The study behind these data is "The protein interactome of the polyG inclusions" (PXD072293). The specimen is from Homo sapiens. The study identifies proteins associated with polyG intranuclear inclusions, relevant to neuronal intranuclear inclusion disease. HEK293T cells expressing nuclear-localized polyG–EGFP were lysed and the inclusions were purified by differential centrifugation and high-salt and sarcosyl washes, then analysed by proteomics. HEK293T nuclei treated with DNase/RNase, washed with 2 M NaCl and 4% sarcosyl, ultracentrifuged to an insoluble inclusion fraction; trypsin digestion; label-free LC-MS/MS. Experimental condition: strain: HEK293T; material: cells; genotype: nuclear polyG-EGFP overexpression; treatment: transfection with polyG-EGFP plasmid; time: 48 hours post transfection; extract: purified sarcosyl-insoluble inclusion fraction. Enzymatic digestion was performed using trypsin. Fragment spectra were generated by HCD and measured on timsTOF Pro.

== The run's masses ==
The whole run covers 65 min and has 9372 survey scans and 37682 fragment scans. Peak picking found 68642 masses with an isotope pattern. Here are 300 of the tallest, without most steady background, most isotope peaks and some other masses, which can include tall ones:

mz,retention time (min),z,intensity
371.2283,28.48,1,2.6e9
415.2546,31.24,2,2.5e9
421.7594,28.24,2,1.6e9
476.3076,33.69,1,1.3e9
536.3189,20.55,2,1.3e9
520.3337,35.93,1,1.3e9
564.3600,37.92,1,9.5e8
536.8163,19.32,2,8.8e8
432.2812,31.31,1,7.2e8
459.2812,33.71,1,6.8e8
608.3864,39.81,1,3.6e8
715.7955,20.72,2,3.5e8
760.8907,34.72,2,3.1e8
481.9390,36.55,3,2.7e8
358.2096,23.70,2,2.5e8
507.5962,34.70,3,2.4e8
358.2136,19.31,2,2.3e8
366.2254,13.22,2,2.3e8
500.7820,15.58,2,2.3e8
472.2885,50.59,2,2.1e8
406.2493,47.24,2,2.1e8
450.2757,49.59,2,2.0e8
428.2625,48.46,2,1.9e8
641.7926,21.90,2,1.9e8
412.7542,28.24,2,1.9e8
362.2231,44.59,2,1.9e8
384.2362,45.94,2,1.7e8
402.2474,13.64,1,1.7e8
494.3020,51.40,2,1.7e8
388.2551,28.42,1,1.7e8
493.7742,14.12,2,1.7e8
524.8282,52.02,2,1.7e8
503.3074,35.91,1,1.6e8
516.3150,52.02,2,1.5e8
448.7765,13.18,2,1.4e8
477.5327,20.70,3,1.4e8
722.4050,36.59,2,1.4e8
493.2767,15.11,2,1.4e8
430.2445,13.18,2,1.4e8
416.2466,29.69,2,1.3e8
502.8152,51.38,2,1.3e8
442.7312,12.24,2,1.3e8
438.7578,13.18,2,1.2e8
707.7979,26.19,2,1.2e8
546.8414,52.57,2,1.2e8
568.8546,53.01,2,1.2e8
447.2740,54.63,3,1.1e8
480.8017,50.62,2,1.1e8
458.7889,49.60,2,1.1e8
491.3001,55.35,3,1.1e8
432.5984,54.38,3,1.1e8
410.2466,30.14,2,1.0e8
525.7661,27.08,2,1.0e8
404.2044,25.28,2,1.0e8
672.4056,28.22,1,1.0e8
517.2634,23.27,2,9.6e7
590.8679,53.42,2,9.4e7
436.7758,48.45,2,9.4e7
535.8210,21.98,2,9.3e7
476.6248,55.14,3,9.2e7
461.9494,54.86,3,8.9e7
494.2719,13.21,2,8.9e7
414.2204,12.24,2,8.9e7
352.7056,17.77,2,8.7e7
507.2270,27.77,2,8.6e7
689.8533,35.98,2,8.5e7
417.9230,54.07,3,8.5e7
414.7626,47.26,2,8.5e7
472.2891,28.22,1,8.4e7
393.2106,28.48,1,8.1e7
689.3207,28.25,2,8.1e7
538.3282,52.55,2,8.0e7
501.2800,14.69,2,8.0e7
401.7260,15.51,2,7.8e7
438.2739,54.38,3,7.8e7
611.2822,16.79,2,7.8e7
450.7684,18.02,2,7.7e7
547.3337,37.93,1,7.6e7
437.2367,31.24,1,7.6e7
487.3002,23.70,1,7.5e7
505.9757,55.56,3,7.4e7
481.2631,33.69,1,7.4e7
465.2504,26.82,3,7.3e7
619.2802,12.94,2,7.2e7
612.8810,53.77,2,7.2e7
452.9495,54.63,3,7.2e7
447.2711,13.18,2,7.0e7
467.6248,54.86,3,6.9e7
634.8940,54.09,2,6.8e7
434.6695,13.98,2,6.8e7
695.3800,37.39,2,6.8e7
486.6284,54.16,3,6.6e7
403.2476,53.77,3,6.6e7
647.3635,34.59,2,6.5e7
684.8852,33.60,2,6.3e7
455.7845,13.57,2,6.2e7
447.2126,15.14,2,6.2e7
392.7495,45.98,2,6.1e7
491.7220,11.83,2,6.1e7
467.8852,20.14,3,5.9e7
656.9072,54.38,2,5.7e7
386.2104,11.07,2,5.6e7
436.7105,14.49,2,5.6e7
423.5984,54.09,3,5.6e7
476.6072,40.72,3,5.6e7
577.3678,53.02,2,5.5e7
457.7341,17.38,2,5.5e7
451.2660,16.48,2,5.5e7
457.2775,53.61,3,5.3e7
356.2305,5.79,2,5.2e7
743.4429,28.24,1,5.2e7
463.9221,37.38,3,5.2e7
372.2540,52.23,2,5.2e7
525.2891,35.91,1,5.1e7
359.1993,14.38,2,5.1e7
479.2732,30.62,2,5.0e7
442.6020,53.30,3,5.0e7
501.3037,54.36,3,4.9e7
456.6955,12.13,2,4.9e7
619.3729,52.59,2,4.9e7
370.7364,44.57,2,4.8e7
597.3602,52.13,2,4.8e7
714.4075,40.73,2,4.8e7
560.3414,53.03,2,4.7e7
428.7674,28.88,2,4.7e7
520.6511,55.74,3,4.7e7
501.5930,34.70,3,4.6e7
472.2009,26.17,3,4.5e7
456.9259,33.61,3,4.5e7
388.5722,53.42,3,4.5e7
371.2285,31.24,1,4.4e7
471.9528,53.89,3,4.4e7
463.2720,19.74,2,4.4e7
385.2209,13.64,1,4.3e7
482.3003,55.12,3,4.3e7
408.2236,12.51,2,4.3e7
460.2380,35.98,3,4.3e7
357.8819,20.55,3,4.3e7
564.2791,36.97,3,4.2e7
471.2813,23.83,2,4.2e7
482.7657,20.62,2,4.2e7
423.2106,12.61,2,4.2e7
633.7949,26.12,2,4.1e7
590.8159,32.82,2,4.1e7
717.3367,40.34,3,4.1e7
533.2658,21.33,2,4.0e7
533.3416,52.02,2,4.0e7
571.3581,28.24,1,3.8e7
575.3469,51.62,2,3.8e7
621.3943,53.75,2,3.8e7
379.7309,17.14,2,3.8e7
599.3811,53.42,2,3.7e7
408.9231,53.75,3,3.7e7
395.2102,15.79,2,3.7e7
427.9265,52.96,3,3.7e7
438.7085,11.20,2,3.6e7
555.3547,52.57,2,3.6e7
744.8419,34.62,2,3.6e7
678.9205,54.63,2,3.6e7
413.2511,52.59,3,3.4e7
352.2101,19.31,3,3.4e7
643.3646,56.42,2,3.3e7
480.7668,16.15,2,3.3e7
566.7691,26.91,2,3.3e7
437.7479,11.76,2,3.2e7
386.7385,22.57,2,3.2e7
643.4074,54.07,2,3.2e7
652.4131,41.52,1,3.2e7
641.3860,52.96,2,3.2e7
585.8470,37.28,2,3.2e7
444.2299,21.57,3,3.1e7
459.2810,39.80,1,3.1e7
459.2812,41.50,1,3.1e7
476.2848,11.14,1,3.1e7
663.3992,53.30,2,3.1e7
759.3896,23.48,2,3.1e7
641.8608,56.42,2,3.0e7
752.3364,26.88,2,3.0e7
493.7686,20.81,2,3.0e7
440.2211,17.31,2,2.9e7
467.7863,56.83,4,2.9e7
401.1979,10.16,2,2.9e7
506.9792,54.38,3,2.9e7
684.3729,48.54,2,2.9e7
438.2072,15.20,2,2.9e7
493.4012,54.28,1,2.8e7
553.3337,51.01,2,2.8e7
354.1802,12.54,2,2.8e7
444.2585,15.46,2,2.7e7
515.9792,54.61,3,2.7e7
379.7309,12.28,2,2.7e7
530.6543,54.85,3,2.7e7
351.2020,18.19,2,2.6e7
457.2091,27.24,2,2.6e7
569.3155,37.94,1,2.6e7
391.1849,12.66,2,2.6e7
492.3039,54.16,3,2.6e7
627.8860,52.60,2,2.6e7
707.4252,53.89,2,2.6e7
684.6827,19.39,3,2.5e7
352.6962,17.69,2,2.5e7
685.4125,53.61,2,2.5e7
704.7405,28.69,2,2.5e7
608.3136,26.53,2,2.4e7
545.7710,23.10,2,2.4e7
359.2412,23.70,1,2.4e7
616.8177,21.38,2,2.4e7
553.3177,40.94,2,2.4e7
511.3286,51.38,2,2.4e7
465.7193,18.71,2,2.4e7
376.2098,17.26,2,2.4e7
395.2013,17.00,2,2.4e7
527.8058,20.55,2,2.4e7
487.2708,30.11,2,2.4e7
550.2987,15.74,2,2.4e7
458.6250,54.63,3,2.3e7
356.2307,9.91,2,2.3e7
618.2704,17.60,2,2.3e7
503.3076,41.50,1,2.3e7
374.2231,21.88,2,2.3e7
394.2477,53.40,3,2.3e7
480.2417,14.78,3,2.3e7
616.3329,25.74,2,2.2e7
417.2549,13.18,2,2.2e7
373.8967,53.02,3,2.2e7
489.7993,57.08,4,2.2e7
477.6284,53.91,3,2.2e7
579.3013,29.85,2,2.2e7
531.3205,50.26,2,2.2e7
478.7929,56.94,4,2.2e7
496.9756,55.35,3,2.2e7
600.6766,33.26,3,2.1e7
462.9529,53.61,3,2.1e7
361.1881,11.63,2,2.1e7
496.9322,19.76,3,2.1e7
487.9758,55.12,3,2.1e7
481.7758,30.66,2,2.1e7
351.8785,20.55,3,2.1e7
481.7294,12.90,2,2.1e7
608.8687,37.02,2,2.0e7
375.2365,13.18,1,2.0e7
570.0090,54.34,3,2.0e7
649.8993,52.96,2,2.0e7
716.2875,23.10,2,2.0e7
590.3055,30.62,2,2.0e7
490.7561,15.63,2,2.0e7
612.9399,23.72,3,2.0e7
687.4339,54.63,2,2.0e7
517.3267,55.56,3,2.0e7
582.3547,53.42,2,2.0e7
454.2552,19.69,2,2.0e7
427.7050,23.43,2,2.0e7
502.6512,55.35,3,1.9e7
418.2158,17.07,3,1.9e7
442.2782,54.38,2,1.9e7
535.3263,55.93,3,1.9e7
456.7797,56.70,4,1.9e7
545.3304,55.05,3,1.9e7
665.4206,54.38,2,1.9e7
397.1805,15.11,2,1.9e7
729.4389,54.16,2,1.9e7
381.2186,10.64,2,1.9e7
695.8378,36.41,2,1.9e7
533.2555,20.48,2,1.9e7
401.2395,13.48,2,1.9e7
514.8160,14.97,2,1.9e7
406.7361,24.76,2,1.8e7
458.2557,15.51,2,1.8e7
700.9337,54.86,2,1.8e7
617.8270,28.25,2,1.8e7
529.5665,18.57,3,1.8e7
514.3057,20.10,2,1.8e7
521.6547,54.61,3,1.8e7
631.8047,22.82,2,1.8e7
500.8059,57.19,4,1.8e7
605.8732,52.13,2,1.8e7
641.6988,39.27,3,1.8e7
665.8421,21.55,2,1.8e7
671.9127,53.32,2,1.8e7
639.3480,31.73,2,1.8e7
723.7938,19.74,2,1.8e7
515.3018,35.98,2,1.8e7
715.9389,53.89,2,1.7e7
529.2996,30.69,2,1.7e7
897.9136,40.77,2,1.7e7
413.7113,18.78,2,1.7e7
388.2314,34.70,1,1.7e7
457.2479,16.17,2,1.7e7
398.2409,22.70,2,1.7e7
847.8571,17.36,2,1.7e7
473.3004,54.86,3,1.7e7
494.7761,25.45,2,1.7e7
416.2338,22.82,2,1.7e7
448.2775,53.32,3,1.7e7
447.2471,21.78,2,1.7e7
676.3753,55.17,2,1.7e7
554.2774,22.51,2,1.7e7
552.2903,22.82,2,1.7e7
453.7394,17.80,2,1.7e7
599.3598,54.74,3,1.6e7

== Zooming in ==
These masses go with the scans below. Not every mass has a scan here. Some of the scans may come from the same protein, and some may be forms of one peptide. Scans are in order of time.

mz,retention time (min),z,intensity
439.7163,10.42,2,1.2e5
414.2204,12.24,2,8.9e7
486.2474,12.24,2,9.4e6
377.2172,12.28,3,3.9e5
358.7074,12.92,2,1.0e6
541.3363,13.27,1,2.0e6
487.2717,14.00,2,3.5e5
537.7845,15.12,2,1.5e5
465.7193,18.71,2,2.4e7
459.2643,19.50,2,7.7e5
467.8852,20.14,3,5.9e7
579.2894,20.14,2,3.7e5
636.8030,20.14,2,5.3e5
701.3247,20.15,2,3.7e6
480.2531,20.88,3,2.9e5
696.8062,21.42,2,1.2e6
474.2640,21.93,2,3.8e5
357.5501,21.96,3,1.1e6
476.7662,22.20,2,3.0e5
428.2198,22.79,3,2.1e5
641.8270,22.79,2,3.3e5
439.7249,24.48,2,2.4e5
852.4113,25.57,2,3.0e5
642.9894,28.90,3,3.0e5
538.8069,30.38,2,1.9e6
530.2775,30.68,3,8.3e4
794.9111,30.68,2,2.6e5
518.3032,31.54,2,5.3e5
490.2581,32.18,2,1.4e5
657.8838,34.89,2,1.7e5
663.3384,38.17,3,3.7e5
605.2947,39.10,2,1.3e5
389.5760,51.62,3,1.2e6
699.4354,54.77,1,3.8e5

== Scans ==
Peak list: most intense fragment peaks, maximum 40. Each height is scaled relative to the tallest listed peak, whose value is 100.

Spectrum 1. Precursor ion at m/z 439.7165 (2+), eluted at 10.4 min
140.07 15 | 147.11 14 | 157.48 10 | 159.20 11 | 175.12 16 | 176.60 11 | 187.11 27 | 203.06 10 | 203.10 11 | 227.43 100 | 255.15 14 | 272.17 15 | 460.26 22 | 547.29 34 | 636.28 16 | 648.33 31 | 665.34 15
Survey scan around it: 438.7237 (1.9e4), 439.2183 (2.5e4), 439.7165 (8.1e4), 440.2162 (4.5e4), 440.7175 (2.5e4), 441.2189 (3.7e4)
Top candidate: ETTSSTPR
P(correct): 99%
Matched peaks: {"547.29": "y5", "648.33": "y6", "460.26": "y4", "175.12": "y1", "272.17": "y2", "255.15": "y2-17", "203.10": "a2"}

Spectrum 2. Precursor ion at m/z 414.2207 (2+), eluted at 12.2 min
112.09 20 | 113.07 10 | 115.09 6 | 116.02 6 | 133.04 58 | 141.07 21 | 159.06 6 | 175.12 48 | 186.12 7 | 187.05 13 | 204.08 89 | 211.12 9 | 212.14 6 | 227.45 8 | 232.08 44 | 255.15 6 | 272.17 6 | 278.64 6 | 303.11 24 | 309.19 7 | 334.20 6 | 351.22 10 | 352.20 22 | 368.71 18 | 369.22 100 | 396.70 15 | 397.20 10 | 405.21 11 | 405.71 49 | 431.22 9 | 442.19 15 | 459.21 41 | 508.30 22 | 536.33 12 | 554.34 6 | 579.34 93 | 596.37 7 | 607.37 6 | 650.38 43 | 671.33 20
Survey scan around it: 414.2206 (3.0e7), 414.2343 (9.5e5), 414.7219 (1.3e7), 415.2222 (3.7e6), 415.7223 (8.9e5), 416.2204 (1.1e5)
Top candidate: C[Carbamidomethyl]AARPPR
P(correct): 99%
Matched peaks: {"369.22": "y3", "579.34": "y5-17", "204.08": "a2", "133.04": "a1", "405.71": "precursor-17^2+", "175.12": "y1", "232.08": "b2", "650.38": "y6-17", "459.21": "b4", "303.11": "b3", "508.30": "y4-17", "352.20": "y3-17", "112.09": "imm(R-17)", "442.19": "b4-17", "405.21": "precursor-18^2+", "351.22": "y3-18", "431.22": "a4", "596.37": "y5", "272.17": "y2", "334.20": "y6^2+", "255.15": "y2-17", "278.64": "b5^2+"}

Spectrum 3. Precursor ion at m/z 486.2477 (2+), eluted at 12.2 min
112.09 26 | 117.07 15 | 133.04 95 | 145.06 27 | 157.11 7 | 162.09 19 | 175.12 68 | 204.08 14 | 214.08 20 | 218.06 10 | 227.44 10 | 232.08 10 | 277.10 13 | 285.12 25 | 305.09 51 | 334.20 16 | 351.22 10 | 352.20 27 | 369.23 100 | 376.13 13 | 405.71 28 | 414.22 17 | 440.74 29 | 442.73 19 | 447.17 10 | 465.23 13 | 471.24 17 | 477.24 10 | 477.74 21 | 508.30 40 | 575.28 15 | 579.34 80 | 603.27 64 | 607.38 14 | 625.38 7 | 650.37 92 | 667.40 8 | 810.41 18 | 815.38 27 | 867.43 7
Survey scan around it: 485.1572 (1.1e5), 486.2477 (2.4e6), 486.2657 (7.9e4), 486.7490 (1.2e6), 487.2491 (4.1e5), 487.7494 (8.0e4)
Compared with scan 2, the neutral mass is about 144.05 Da heavier. The two peak together, so the shorter may have broken off the longer in the ion source. Shared peaks include scan 2's y1, y3 and y6^2+. Moved by the same mass: that scan's b2 to 376.13 (b4 here), b3 to 447.17 (b5 here), b4 to 603.27 (b6 here).
Top candidate: SGC[Carbamidomethyl]AARPPR
P(correct): 99%
Matched peaks: {"369.23": "y3", "133.04": "imm(C(cam))", "650.37": "y6-17", "579.34": "y5-17", "175.12": "y1", "603.27": "b6", "305.09": "b3", "508.30": "y4-17", "405.71": "y7-17^2+", "145.06": "b2", "352.20": "y3-17", "112.09": "imm(R-17)", "477.74": "precursor-17^2+", "442.73": "y8^2+", "810.41": "y7-17", "414.22": "y7^2+", "334.20": "y6^2+", "117.07": "a2", "204.08": "internal C[Carbamidomethyl]A-28", "376.13": "b4", "277.10": "a3", "232.08": "internal C[Carbamidomethyl]A", "477.24": "precursor-18^2+", "218.06": "internal GC[Carbamidomethyl]", "447.17": "b5", "351.22": "y3-18", "667.40": "y6", "157.11": "y1-18", "867.43": "y8-17"}

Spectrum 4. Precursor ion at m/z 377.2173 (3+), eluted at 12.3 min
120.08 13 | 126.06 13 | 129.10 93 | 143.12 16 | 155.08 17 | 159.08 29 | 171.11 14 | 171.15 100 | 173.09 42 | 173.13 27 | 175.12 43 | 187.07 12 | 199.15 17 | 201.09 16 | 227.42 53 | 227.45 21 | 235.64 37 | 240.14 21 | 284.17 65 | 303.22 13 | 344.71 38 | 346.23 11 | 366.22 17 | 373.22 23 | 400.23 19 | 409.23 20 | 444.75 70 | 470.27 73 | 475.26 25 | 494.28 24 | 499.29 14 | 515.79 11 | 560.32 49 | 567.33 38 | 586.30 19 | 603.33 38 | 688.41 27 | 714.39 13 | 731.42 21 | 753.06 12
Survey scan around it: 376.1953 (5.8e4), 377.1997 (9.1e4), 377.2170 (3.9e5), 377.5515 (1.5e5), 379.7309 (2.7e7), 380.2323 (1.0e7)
Top candidate: VVAEKQEK[Carbamyl]R
P(correct): 85%
Matched peaks: {"171.15": "a2", "175.12": "y1", "603.33": "y4", "475.26": "y3", "731.42": "y5", "586.30": "y4-17", "366.22": "y5^2+", "199.15": "b2", "714.39": "y5-17", "515.79": "y8^2+"}

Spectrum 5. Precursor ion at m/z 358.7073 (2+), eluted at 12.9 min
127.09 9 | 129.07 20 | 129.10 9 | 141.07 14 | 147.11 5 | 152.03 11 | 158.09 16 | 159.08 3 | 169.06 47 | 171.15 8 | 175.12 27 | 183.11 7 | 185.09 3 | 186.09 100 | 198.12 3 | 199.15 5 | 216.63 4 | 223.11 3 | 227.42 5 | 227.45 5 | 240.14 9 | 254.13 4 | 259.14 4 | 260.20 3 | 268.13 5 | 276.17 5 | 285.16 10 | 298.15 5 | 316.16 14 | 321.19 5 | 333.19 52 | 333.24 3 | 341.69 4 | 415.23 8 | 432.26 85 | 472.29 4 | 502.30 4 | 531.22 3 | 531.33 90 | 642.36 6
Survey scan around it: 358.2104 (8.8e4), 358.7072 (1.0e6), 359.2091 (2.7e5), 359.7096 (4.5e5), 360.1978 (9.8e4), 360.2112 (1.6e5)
Top candidate: GQVVGTR
P(correct): 95%
Matched peaks: {"186.09": "b2", "531.33": "y5", "432.26": "y4", "333.19": "y3", "169.06": "b2-17", "175.12": "y1", "158.09": "a2", "316.16": "y3-17", "141.07": "internal GT-18", "285.16": "b3", "415.23": "y4-17", "171.15": "internal VV-28", "642.36": "y6-17", "268.13": "b3-17", "321.19": "y6-18^2+", "276.17": "y2", "199.15": "internal VV", "259.14": "y2-17", "216.63": "y4^2+", "159.08": "internal GT"}

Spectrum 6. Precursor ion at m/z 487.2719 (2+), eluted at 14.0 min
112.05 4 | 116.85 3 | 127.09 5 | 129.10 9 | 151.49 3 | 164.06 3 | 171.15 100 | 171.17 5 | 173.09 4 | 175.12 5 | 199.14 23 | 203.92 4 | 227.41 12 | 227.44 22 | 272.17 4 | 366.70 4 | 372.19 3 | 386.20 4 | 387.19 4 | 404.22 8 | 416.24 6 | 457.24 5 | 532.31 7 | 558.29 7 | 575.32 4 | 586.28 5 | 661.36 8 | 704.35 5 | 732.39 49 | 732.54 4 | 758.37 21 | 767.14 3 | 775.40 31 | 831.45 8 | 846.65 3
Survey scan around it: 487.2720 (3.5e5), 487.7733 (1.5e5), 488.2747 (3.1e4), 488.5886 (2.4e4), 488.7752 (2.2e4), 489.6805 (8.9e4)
Top candidate: unidentified

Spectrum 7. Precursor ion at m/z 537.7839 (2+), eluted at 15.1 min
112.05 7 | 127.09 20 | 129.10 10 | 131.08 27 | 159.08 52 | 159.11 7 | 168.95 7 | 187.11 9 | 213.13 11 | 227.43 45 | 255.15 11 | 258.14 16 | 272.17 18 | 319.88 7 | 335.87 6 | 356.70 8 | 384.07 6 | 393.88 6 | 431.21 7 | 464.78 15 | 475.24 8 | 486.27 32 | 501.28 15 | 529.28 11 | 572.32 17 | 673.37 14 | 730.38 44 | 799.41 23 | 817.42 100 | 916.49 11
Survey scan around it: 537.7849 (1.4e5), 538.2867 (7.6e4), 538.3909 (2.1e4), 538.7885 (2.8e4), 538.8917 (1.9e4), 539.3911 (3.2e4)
Top candidate: SAVSGTATQPR
P(correct): 99%
Matched peaks: {"817.42": "y8", "159.08": "b2", "730.38": "y7", "131.08": "a2", "799.41": "y8-18", "272.17": "y2", "572.32": "y5", "258.14": "b3", "501.28": "y4", "673.37": "y6", "916.49": "y9", "529.28": "precursor-17^2+", "255.15": "y2-17", "187.11": "internal VS", "356.70": "y7-18^2+", "159.11": "internal VS-28"}

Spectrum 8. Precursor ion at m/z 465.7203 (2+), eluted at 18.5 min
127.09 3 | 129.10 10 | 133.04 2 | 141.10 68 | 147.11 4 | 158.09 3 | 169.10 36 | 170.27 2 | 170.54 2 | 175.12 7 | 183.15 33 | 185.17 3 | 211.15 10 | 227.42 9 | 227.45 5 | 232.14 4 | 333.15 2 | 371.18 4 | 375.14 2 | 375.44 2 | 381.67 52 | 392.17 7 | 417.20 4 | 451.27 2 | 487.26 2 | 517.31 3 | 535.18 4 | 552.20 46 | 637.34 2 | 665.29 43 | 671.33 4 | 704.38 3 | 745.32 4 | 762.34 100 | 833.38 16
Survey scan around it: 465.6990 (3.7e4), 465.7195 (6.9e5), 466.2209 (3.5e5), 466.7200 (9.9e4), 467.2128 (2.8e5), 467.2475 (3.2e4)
Top candidate: PAPLC[Carbamidomethyl]C[Carbamidomethyl]GR
P(correct): 99%
Matched peaks: {"762.34": "y6", "141.10": "a2", "381.67": "y6^2+", "552.20": "y4", "665.29": "y5", "169.10": "b2", "183.15": "internal PL-28", "833.38": "y7", "211.15": "internal PL", "392.17": "y3", "175.12": "y1", "371.18": "internal PLC[Carbamidomethyl]", "535.18": "y4-17", "417.20": "y7^2+", "232.14": "y2", "158.09": "y1-17", "333.15": "y5^2+", "375.14": "y3-17", "133.04": "imm(C(cam))"}

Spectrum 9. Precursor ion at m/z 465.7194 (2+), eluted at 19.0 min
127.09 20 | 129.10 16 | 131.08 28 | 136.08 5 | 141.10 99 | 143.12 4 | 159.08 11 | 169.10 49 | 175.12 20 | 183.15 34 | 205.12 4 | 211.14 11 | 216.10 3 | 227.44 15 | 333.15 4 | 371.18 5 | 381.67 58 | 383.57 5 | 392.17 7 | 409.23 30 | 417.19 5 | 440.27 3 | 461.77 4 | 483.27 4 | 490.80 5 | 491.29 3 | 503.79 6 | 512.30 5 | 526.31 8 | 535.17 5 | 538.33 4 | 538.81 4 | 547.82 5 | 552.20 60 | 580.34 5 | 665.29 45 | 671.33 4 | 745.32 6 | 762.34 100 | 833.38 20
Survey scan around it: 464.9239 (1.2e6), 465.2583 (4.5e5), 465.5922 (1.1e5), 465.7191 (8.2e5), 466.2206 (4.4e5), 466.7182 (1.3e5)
Same precursor as scan 8. Recurring here: that scan's y3, y4, y5, y5^2+, y6, y6^2+, y7 and y7^2+.
Top candidate: PAPLC[Carbamidomethyl]C[Carbamidomethyl]GR
P(correct): 99%
Matched peaks: {"762.34": "y6", "141.10": "a2", "552.20": "y4", "381.67": "y6^2+", "169.10": "b2", "665.29": "y5", "183.15": "internal PL-28", "175.12": "y1", "833.38": "y7", "211.14": "internal PL", "392.17": "y3", "745.32": "y6-17", "417.19": "y7^2+", "535.17": "y4-17", "371.18": "internal PLC[Carbamidomethyl]", "333.15": "y5^2+"}

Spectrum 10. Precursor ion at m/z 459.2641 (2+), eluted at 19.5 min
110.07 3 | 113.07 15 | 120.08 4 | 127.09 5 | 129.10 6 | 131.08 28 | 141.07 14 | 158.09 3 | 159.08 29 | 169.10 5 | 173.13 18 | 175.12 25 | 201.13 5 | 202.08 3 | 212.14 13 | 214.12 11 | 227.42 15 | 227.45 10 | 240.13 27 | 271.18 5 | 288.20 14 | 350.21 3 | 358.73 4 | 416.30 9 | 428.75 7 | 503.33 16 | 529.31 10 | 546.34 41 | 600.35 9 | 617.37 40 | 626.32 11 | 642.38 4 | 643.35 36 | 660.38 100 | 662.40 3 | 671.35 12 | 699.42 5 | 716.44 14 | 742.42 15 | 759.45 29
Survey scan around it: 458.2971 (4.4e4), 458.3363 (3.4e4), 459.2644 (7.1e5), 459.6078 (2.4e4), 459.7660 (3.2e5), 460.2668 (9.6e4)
Top candidate: not identified

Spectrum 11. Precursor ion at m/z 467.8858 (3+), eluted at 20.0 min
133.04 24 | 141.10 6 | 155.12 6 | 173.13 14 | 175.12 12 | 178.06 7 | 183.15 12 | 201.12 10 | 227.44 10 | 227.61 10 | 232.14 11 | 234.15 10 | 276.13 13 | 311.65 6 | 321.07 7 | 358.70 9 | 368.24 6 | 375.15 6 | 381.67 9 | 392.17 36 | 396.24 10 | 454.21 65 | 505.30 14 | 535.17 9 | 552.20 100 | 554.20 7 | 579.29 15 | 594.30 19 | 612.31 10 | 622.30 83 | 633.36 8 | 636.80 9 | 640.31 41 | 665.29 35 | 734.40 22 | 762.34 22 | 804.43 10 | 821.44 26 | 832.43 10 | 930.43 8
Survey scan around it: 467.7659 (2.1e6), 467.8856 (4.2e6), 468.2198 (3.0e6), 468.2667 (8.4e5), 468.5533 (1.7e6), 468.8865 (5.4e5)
Compared with scan 8, the neutral mass is about 471.21 Da heavier. Recurring here: that scan's y1, y2, y3, y4, y5, y6 and y6^2+. Shifted by that mass: that scan's b2 to 640.31 (b6 here).
Top candidate: EDARPAPLC[Carbamidomethyl]C[Carbamidomethyl]GR
P(correct): 99%
Matched peaks: {"552.20": "y4", "622.30": "b6-18", "454.21": "b4-18", "640.31": "b6", "392.17": "y3", "665.29": "y5", "133.04": "imm(C(cam))", "762.34": "y6", "579.29": "y10^2+", "276.13": "b5-18^2+", "175.12": "y1", "232.14": "y2", "832.43": "b8-18", "227.61": "b4-18^2+", "612.31": "a6", "396.24": "internal ARPA", "535.17": "y4-17", "381.67": "y6^2+", "636.80": "y11^2+", "930.43": "y8", "321.07": "internal C[Carbamidomethyl]C[Carbamidomethyl]", "375.15": "y3-17", "311.65": "b6-18^2+"}

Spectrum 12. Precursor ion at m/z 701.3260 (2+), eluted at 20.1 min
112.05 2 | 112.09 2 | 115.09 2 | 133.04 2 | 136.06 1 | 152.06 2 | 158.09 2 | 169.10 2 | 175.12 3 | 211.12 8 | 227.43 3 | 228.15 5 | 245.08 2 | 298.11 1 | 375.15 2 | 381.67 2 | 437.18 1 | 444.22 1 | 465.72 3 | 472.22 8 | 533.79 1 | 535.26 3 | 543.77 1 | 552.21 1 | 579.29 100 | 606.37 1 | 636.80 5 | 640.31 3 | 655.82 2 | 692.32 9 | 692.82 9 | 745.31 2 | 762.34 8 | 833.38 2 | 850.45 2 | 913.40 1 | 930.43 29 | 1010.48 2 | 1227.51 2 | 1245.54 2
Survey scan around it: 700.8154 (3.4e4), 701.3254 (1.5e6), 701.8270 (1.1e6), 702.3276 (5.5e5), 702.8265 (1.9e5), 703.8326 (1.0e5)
Same neutral mass as scan 11, in a different charge state and at about the same time. Recurring here: that scan's b6, y1, y4, y6, y6^2+, y8, y10^2+ and y11^2+.
Top candidate: EDARPAPLC[Carbamidomethyl]C[Carbamidomethyl]GR
P(correct): 99%
Matched peaks: {"579.29": "y10^2+", "930.43": "y8", "692.82": "precursor-17^2+", "692.32": "precursor-18^2+", "762.34": "y6", "472.22": "b4", "228.15": "internal AR", "636.80": "y11^2+", "175.12": "y1", "465.72": "y8^2+", "640.31": "b6", "535.26": "y9-17^2+", "112.09": "imm(R-17)", "245.08": "b2", "381.67": "y6^2+", "133.04": "imm(C(cam))", "850.45": "b8", "375.15": "y3-17", "158.09": "y1-17", "169.10": "internal PA", "1010.48": "b9", "833.38": "y7", "745.31": "y6-17", "1227.51": "b11", "444.22": "a4", "543.77": "y9^2+", "913.40": "y8-17", "552.21": "y4", "298.11": "b3-18"}

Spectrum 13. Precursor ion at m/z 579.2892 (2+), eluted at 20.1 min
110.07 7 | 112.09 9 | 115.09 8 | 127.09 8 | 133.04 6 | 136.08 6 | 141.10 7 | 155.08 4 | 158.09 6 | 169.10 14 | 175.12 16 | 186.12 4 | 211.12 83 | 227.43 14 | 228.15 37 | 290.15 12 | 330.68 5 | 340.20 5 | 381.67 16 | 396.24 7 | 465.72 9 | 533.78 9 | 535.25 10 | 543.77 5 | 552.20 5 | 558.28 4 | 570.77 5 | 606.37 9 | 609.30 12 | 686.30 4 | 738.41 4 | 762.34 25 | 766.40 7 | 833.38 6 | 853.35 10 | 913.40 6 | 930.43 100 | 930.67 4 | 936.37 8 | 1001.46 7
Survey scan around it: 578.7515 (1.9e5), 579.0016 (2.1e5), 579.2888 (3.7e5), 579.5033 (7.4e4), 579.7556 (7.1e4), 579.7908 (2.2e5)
Against scan 8, the neutral mass is about 227.14 Da heavier. The peaks in common include that scan's y1, y4, y6, y6^2+ and y7. Moved by the same mass: scan 8's b2 to 396.24 (b4 here).
Top candidate: ARPAPLC[Carbamidomethyl]C[Carbamidomethyl]GR
P(correct): 99%
Matched peaks: {"930.43": "y8", "211.12": "b2-17", "228.15": "b2", "762.34": "y6", "175.12": "y1", "381.67": "y6^2+", "169.10": "internal PA", "535.25": "y9-17^2+", "465.72": "y8^2+", "606.37": "b6", "112.09": "imm(R-17)", "141.10": "internal PA-28", "766.40": "b7", "396.24": "b4", "158.09": "y1-17", "133.04": "imm(C(cam))", "913.40": "y8-17", "833.38": "y7", "570.77": "precursor-17^2+", "552.20": "y4", "543.77": "y9^2+", "738.41": "a7"}

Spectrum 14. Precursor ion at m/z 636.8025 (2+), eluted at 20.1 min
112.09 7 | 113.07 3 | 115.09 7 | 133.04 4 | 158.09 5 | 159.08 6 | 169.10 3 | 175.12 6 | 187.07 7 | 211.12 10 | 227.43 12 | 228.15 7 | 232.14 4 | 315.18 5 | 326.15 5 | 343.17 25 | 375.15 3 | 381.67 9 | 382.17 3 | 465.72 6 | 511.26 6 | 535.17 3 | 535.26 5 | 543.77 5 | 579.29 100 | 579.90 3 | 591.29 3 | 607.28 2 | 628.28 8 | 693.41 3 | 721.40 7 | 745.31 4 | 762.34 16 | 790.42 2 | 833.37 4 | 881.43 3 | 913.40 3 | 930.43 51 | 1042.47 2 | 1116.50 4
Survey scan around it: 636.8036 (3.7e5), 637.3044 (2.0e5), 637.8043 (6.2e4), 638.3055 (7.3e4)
Compared with scan 13, this peptide measures about 115.03 Da heavier. The two peak together, so the shorter may have broken off the longer in the ion source. Shared peaks include scan 13's y1, y6, y6^2+, y7, y8, y8^2+ and y9^2+. Moved by the same mass: scan 13's b2 to 343.17 (b3 here), b4 to 511.26 (b5 here), b6 to 721.40 (b7 here), b7 to 881.43 (b8 here).
Top candidate: DARPAPLC[Carbamidomethyl]C[Carbamidomethyl]GR
P(correct): 99%
Matched peaks: {"579.29": "y10^2+", "930.43": "y8", "343.17": "b3", "762.34": "y6", "381.67": "y6^2+", "628.28": "precursor-17^2+", "721.40": "b7", "187.07": "b2", "228.15": "internal AR", "112.09": "imm(R-17)", "175.12": "y1", "159.08": "a2", "511.26": "b5", "465.72": "y8^2+", "158.09": "y1-17", "535.26": "y9-17^2+", "315.18": "a3", "326.15": "b3-17", "543.77": "y9^2+", "232.14": "y2", "133.04": "imm(C(cam))", "833.37": "y7", "745.31": "y6-17", "591.29": "b6-17", "169.10": "internal PA", "375.15": "y3-17", "693.41": "a7", "881.43": "b8", "913.40": "y8-17"}

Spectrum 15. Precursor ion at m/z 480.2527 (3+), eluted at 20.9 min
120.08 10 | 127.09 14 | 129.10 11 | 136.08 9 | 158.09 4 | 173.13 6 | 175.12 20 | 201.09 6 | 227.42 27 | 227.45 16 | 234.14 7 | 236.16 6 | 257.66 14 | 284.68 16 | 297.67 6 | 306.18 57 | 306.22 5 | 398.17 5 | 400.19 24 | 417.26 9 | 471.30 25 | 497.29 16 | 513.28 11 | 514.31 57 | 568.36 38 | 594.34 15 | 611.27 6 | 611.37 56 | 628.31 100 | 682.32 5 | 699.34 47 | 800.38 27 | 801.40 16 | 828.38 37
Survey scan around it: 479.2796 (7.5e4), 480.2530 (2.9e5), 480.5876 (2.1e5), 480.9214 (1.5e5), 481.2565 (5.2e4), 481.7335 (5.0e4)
Top candidate: RNEIDAEPPAK[Carbamyl]R
P(correct): 90%
Matched peaks: {"628.31": "b5", "306.18": "y5^2+", "514.31": "y4", "611.37": "y5", "699.34": "b6", "828.38": "b7", "400.19": "b3", "175.12": "y1", "497.29": "y4-17", "594.34": "y5-17", "257.66": "y4^2+", "513.28": "b4", "417.26": "y3", "201.09": "internal AE", "297.67": "y5-17^2+", "611.27": "b5-17", "682.32": "b6-17", "158.09": "y1-17"}

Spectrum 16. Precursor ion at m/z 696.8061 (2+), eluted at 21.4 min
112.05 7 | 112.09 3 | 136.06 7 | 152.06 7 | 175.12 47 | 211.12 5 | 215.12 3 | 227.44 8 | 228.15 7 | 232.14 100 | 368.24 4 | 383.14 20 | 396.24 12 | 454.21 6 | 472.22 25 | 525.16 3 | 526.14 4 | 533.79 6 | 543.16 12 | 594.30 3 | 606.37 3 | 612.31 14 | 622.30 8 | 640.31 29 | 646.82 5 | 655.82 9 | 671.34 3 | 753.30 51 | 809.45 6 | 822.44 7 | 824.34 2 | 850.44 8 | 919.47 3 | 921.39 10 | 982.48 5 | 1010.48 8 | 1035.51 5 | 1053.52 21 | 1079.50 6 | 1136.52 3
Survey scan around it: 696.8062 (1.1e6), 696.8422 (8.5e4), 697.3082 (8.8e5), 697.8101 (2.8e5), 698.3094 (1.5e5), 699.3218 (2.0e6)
Against scan 11, the neutral mass is about 9.04 Da lighter. The peaks in common include that scan's b6, y1 and y2. Shifted by that mass: that scan's y3 to 383.14, y4 to 543.16, y6 to 753.30, y8 to 921.39.
Top candidate: EDARPAPLC[Carbamidomethyl]C[Trioxidation]GR
P(correct): 90%
Matched peaks: {"232.14": "y2", "753.30": "y6", "175.12": "y1", "640.31": "b6", "472.22": "b4", "383.14": "y3", "612.31": "a6", "396.24": "internal ARPA", "543.16": "y4", "921.39": "y8", "622.30": "b6-18", "1010.48": "b9", "850.44": "b8", "228.15": "internal AR", "454.21": "b4-18", "982.48": "a9", "526.14": "y4-17", "112.09": "imm(R-17)", "215.12": "y2-17", "824.34": "y7"}

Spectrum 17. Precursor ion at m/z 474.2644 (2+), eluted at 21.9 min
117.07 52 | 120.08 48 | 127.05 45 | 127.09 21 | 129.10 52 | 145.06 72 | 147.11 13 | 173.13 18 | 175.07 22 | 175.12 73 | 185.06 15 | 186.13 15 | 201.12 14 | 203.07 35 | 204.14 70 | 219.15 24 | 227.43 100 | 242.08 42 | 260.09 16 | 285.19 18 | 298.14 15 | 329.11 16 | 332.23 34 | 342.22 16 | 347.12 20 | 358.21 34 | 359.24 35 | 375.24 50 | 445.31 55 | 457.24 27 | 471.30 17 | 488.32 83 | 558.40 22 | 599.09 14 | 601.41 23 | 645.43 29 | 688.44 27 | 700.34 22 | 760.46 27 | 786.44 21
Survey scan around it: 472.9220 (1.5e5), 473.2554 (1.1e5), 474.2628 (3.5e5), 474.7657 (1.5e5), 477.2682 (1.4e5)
Top candidate: GSDSLIK[Carbamyl]GK
P(correct): 90%
Matched peaks: {"488.32": "y4", "145.06": "b2", "204.14": "y2", "117.07": "a2", "129.10": "y1-18", "375.24": "y3", "127.05": "b2-18", "242.08": "b3-18", "203.07": "internal SD", "358.21": "y3-17", "688.44": "y6", "601.41": "y5", "175.07": "internal SD-28", "786.44": "y7-17", "347.12": "b4", "173.13": "internal SL-28", "285.19": "internal IK[Carbamyl]", "471.30": "y4-17", "342.22": "internal IK[Carbamyl]G", "329.11": "b4-18", "260.09": "b3", "185.06": "internal SD-18", "186.13": "y2-18", "201.12": "internal SL", "147.11": "y1"}

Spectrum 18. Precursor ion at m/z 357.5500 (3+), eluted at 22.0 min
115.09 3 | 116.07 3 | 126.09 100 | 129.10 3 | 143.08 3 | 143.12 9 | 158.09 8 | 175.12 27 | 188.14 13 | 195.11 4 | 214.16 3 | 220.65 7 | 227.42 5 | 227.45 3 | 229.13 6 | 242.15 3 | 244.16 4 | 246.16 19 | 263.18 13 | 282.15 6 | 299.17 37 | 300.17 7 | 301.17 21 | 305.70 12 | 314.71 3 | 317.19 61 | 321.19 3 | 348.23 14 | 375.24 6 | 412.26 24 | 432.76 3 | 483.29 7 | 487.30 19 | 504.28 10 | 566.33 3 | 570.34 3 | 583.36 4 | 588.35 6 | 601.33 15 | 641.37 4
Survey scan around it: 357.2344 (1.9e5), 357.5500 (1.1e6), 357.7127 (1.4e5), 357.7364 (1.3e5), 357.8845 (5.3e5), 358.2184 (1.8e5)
Top candidate: IQIQNLSVR
P(correct): 55%
Also possible: PEIRVTSLR (5%)
Matched peaks, assuming the first: {"175.12": "y1", "158.09": "y1-17", "483.29": "b4", "588.35": "y5", "570.34": "y5-18", "214.16": "a2", "242.15": "b2"}

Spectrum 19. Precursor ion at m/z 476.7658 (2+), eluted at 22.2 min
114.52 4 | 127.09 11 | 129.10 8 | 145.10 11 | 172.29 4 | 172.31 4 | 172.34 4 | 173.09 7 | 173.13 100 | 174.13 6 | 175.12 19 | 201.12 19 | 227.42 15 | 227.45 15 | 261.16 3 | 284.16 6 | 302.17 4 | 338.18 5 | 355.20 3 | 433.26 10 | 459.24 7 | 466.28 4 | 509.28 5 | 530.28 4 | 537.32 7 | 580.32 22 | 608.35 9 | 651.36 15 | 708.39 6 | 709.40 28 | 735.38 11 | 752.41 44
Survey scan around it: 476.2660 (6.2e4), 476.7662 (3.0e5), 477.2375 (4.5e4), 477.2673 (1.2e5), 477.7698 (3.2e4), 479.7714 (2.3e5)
Top candidate: SITAAK[Carbamyl]YR
P(correct): 90%
Matched peaks: {"173.13": "a2", "752.41": "y6", "580.32": "y4", "201.12": "b2", "175.12": "y1", "651.36": "y5", "735.38": "y6-17", "145.10": "internal TA-28", "173.09": "internal TA", "284.16": "b3-18", "509.28": "y3", "338.18": "y2", "302.17": "b3"}

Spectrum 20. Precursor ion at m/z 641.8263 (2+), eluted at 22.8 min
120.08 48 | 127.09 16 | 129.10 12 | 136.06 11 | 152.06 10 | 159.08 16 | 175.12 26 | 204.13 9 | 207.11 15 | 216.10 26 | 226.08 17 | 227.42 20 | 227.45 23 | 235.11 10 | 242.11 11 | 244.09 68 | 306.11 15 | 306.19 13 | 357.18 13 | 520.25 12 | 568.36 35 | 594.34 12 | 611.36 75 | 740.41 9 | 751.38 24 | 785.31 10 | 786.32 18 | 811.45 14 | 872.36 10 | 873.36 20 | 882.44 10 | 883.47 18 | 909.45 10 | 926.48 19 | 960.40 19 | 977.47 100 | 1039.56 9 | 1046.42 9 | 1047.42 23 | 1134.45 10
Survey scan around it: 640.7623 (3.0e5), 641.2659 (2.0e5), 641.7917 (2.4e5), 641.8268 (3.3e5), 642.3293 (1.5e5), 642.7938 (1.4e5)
Compared with scan 15, the neutral mass is about 156.10 Da lighter. Shared peaks include scan 15's y1, y5 and y5^2+. Moved by the same mass: scan 15's b3 to 244.09 (b2 here), b4 to 357.18 (b3 here).
Top candidate: NEIDAEPPAK[Carbamyl]R
P(correct): 90%
Matched peaks: {"611.36": "y5", "244.09": "b2", "216.10": "a2", "175.12": "y1", "926.48": "y8", "226.08": "b2-18", "811.45": "y7", "357.18": "b3", "306.19": "y5^2+", "594.34": "y5-17", "909.45": "y8-17", "740.41": "y6", "1039.56": "y9"}

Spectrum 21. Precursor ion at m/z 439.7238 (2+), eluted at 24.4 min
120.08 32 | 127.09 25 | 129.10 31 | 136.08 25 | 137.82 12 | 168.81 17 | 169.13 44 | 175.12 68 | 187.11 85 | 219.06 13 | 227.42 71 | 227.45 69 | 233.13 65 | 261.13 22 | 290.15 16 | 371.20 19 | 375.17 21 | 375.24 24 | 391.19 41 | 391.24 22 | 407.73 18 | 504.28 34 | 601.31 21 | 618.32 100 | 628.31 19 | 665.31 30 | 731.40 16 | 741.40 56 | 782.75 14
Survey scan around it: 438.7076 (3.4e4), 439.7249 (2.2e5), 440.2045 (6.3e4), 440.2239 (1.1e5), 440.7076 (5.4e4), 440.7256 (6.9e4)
Top candidate: M[Oxidation]LNLTDR
P(correct): 99%
Matched peaks: {"618.32": "y5", "175.12": "y1", "233.13": "a2", "391.19": "y3", "504.28": "y4", "261.13": "b2", "375.17": "b3", "407.73": "precursor-64^2+", "290.15": "y2", "731.40": "y6"}

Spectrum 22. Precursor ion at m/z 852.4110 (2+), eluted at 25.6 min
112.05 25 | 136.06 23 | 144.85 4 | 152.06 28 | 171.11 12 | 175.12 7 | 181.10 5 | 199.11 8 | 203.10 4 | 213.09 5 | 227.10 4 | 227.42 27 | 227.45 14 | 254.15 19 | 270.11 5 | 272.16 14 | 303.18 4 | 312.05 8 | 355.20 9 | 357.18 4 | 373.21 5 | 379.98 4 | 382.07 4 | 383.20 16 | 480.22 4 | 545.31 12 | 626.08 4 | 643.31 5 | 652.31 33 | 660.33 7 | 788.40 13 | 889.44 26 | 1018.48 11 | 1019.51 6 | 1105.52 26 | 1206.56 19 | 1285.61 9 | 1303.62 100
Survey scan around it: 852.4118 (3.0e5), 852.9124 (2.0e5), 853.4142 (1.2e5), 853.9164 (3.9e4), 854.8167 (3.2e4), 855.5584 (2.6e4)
Top candidate: LGTEPTSETQDELQR
P(correct): 99%
Matched peaks: {"1303.62": "y11", "652.31": "y11^2+", "1105.52": "y9", "889.44": "y7", "254.15": "b3-18", "1206.56": "y10", "383.20": "b4-18", "272.16": "b3", "788.40": "y6", "545.31": "y4", "171.11": "b2", "1018.48": "y8", "1285.61": "y11-18", "199.11": "internal PT", "660.33": "y5", "175.12": "y1", "181.10": "internal PT-18", "643.31": "y5-17", "303.18": "y2", "227.10": "internal EP"}

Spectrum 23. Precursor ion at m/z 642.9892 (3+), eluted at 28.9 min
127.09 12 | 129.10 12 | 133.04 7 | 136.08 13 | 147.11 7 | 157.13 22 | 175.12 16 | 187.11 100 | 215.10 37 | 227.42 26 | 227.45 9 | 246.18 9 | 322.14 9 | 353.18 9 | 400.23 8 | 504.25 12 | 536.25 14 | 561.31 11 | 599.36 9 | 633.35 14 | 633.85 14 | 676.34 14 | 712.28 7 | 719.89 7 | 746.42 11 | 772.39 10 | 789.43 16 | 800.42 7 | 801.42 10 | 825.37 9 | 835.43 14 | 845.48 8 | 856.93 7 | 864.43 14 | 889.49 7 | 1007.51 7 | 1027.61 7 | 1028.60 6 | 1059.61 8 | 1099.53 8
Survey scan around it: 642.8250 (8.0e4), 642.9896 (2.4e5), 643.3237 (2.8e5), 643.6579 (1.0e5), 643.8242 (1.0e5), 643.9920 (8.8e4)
Top candidate: DVAC[Carbamidomethyl]GANHTLVLDSQK[Carbamyl]R
P(correct): 40%
Matched peaks: {"187.11": "a2", "215.10": "b2", "789.43": "y6", "175.12": "y1", "676.34": "y5", "561.31": "y4", "772.39": "y6-17", "856.93": "y15^2+", "133.04": "imm(C(cam))"}

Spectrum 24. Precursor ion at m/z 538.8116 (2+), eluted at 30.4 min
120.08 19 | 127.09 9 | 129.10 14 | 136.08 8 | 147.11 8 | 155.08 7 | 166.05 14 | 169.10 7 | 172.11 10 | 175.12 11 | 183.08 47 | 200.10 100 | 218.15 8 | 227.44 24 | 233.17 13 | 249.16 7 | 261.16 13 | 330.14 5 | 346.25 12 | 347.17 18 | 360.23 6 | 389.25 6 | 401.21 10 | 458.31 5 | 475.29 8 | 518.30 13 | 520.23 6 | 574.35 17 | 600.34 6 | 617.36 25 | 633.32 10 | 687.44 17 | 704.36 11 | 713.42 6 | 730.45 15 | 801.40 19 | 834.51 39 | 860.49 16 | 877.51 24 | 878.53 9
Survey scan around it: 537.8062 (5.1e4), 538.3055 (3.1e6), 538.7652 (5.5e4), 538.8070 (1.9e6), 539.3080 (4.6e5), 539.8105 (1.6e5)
Top candidate: AQFLVEK[Carbamyl]AK
P(correct): 85%
Matched peaks: {"200.10": "b2", "183.08": "b2-17", "617.36": "y5", "877.51": "y7", "120.08": "imm(F)", "347.17": "b3", "860.49": "y7-17", "730.45": "y6", "129.10": "y1-18", "518.30": "y4", "261.16": "internal FL", "233.17": "internal FL-28", "172.11": "a2", "218.15": "y2", "147.11": "y1", "389.25": "y3", "713.42": "y6-17", "360.23": "internal FLV", "600.34": "y5-17", "330.14": "b3-17"}

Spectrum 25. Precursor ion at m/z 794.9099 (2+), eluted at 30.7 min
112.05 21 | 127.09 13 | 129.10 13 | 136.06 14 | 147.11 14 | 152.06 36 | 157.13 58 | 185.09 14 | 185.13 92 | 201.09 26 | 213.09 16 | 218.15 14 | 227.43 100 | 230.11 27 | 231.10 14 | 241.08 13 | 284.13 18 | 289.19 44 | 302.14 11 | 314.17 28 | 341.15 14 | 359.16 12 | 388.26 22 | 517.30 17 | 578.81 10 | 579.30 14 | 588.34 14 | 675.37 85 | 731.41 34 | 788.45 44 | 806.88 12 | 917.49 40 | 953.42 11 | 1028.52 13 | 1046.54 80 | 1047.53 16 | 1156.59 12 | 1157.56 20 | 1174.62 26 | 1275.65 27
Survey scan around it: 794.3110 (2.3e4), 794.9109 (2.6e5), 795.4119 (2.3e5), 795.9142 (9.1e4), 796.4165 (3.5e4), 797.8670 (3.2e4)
Top candidate: LAETQEEISAEVAAK
P(correct): 99%
Matched peaks: {"185.13": "b2", "675.37": "y7", "1046.54": "y10", "157.13": "a2", "289.19": "y3", "788.45": "y8", "917.49": "y9", "314.17": "b3", "230.11": "internal TQ", "1275.65": "y12", "201.09": "internal AE", "388.26": "y4", "1157.56": "y11-17", "284.13": "internal AET-18", "517.30": "y5", "213.09": "internal ET-18", "147.11": "y1", "218.15": "y2", "588.34": "y6", "579.30": "y11-17^2+", "341.15": "internal ETQ-18", "231.10": "internal ET", "129.10": "y1-18", "1028.52": "y10-18", "359.16": "internal ETQ", "1156.59": "y11-18", "302.14": "internal AET"}

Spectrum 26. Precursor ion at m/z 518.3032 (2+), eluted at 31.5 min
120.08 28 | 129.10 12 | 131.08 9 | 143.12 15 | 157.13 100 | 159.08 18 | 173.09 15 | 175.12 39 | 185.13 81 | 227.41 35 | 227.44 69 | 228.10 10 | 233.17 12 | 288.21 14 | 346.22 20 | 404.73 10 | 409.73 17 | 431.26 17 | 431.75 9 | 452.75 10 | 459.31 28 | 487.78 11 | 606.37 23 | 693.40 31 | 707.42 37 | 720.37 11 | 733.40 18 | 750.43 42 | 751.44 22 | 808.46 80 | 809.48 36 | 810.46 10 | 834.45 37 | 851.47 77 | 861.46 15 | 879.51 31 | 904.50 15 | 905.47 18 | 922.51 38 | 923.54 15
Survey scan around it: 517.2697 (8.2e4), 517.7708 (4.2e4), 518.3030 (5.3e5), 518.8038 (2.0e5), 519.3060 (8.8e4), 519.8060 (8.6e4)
Top candidate: IATGSFLK[Carbamyl]R
P(correct): 90%
Matched peaks: {"157.13": "a2", "185.13": "b2", "851.47": "y7", "750.43": "y6", "175.12": "y1", "922.51": "y8", "834.45": "y7-17", "693.40": "y5", "120.08": "imm(F)", "459.31": "y3", "606.37": "y4", "346.22": "y2", "733.40": "y6-17", "905.47": "y8-17", "159.08": "internal TG", "173.09": "internal AT", "904.50": "y8-18", "452.75": "y8-18^2+", "131.08": "internal TG-28"}

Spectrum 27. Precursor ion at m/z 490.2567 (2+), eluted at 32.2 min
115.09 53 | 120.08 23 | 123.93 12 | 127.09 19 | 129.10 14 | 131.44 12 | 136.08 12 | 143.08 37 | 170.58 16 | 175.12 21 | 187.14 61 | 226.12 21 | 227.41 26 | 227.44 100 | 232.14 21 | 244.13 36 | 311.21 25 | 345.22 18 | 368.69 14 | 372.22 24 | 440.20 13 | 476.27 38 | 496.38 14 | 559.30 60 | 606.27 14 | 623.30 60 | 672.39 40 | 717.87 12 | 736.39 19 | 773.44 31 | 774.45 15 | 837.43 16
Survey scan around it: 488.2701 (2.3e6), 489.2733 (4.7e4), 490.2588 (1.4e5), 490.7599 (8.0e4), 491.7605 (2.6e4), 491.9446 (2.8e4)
Top candidate: AATLM[Oxidation]MLGR
P(correct): 98%
Matched peaks: {"559.30": "y5-64", "623.30": "y5", "115.09": "a2", "672.39": "y6-64", "476.27": "y4", "143.08": "b2", "244.13": "b3", "773.44": "y7-64", "175.12": "y1", "226.12": "b3-18", "232.14": "y2", "736.39": "y6", "345.22": "y3", "837.43": "y7", "368.69": "y6^2+", "606.27": "y5-17"}

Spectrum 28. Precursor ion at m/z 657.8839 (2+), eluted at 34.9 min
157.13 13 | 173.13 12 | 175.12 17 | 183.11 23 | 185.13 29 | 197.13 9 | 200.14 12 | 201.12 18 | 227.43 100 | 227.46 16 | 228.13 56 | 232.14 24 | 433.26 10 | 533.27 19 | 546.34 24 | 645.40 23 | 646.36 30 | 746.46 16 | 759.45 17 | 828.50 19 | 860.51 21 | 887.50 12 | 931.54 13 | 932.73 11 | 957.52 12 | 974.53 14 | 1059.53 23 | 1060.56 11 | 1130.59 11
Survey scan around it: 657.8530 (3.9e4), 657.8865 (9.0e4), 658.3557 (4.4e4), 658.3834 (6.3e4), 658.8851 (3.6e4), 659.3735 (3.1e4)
Top candidate: LNLNNTVLSK[Carbamyl]R
P(correct): 90%
Matched peaks: {"228.13": "b2", "546.34": "y4", "645.40": "y5", "860.51": "y7", "175.12": "y1", "746.46": "y6", "974.53": "y8", "957.52": "y8-17", "200.14": "a2", "433.26": "y3"}

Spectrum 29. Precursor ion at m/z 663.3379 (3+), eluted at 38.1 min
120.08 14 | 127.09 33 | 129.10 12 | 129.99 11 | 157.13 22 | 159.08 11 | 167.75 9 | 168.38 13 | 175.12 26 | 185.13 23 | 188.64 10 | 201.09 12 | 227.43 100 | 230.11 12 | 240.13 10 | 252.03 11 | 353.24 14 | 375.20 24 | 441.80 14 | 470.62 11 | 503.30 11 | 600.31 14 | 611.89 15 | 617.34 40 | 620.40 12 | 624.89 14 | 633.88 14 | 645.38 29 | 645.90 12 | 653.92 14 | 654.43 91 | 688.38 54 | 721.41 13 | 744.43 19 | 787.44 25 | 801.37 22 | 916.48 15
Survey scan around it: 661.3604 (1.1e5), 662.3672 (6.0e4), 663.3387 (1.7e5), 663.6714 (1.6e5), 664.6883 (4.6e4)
Top candidate: LAETQEEISAEVAAK[Carbamyl]AER
P(correct): 40%
Matched peaks: {"688.38": "y6", "617.34": "y5", "175.12": "y1", "787.44": "y7", "375.20": "y3", "185.13": "b2", "801.37": "b7", "157.13": "a2", "916.48": "y8", "600.31": "y5-17"}

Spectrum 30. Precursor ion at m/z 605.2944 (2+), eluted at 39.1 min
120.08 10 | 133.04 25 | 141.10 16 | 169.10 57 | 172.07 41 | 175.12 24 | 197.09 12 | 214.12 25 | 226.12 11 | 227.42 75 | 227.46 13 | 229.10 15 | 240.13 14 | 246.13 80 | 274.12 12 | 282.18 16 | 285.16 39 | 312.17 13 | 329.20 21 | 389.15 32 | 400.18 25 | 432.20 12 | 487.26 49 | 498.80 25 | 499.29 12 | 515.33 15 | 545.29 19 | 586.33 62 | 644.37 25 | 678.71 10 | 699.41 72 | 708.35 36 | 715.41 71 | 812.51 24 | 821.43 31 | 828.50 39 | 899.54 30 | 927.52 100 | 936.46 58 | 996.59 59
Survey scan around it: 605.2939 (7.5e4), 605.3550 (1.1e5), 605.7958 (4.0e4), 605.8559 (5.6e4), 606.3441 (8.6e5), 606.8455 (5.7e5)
Top candidate: C[Carbamidomethyl]LDLYLC[Carbamidomethyl]PR
P(correct): 99%
Matched peaks: {"246.13": "a2", "936.46": "y7", "708.35": "y5", "389.15": "b3", "821.43": "y6", "133.04": "a1", "175.12": "y1", "545.29": "y4", "274.12": "b2", "432.20": "y3"}

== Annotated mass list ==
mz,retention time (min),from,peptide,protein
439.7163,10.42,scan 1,ETTSSTPR,NVL
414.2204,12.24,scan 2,C[Carbamidomethyl]AARPPR,NOTCH2NLC
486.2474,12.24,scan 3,SGC[Carbamidomethyl]AARPPR,NOTCH2NLC
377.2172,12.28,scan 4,VVAEKQEK[Carbamyl]R,LUC7L2
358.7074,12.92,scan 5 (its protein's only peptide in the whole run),GQVVGTR,PAPSS1 (or a close relative) (rests on one peptide)
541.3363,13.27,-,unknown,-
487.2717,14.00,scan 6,unknown,-
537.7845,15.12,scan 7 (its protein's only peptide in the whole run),SAVSGTATQPR,KDM4D (rests on one peptide)
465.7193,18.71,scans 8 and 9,PAPLC[Carbamidomethyl]C[Carbamidomethyl]GR,NOTCH2NLC
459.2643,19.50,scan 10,unknown,-
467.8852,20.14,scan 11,EDARPAPLC[Carbamidomethyl]C[Carbamidomethyl]GR,NOTCH2NLC
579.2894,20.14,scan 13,ARPAPLC[Carbamidomethyl]C[Carbamidomethyl]GR,NOTCH2NLC
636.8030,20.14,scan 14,DARPAPLC[Carbamidomethyl]C[Carbamidomethyl]GR,NOTCH2NLC
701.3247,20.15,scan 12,EDARPAPLC[Carbamidomethyl]C[Carbamidomethyl]GR,NOTCH2NLC
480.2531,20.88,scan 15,RNEIDAEPPAK[Carbamyl]R,BRIX1
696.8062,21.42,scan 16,EDARPAPLC[Carbamidomethyl]C[Trioxidation]GR,NOTCH2NLC
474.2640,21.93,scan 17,GSDSLIK[Carbamyl]GK,PHB2
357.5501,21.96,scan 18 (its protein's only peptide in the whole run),IQIQNLSVR (uncertain),"ABCC8, if the peptide is right (rests on one peptide)"
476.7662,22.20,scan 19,SITAAK[Carbamyl]YR,BRIX1
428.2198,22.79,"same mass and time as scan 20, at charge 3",NEIDAEPPAK[Carbamyl]R,BRIX1
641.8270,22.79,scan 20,NEIDAEPPAK[Carbamyl]R,BRIX1
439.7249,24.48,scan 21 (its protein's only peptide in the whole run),M[Oxidation]LNLTDR,HOXD11 (or a close relative) (rests on one peptide)
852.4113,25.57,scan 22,LGTEPTSETQDELQR,NVL
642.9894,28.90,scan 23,DVAC[Carbamidomethyl]GANHTLVLDSQK[Carbamyl]R (only a guess),"RCC2, if the peptide is right"
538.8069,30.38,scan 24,AQFLVEK[Carbamyl]AK,PHB2
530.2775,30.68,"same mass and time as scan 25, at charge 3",LAETQEEISAEVAAK,LUC7L2
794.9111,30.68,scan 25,LAETQEEISAEVAAK,LUC7L2
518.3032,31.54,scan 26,IATGSFLK[Carbamyl]R,PAICS
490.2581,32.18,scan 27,AATLM[Oxidation]MLGR,DNAJC7
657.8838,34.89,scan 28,LNLNNTVLSK[Carbamyl]R,EPRS1
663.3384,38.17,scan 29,LAETQEEISAEVAAK[Carbamyl]AER (only a guess),"LUC7L2, if the peptide is right"
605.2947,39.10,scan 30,C[Carbamidomethyl]LDLYLC[Carbamidomethyl]PR,BOP1
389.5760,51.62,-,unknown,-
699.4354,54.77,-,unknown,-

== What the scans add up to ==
- Scans 1 and 22: 2 peptides of Nuclear valosin-containing protein-like (NVL, O15381). These scans cover residues 145-152 and 516-530 of its 856 residues.
- Scans 2, 3, 8, 9, 11, 12, 13, 14 and 16: 6 peptides of Notch homolog 2 N-terminal-like protein C (NOTCH2NLC, P0DPK4). These scans cover residues 21-32 and 36-44 of its 293 residues.
- Scans 4 and 25: 2 peptides of Putative RNA-binding protein Luc7-like 2 (LUC7L2, Q9Y383). These scans cover residues 108-122 and 231-239 of its 392 residues. Scan 29 may belong here too.
- Scans 15, 19 and 20: 3 peptides of Ribosome biogenesis protein BRX1 homolog (BRIX1, Q8TDN6). These scans cover residues 21-32 and 271-278 of its 353 residues.
- Scans 17 and 24: 2 peptides of Prohibitin-2 (PHB2, Q99623). These scans cover residues 210-218 and 290-298 of its 299 residues.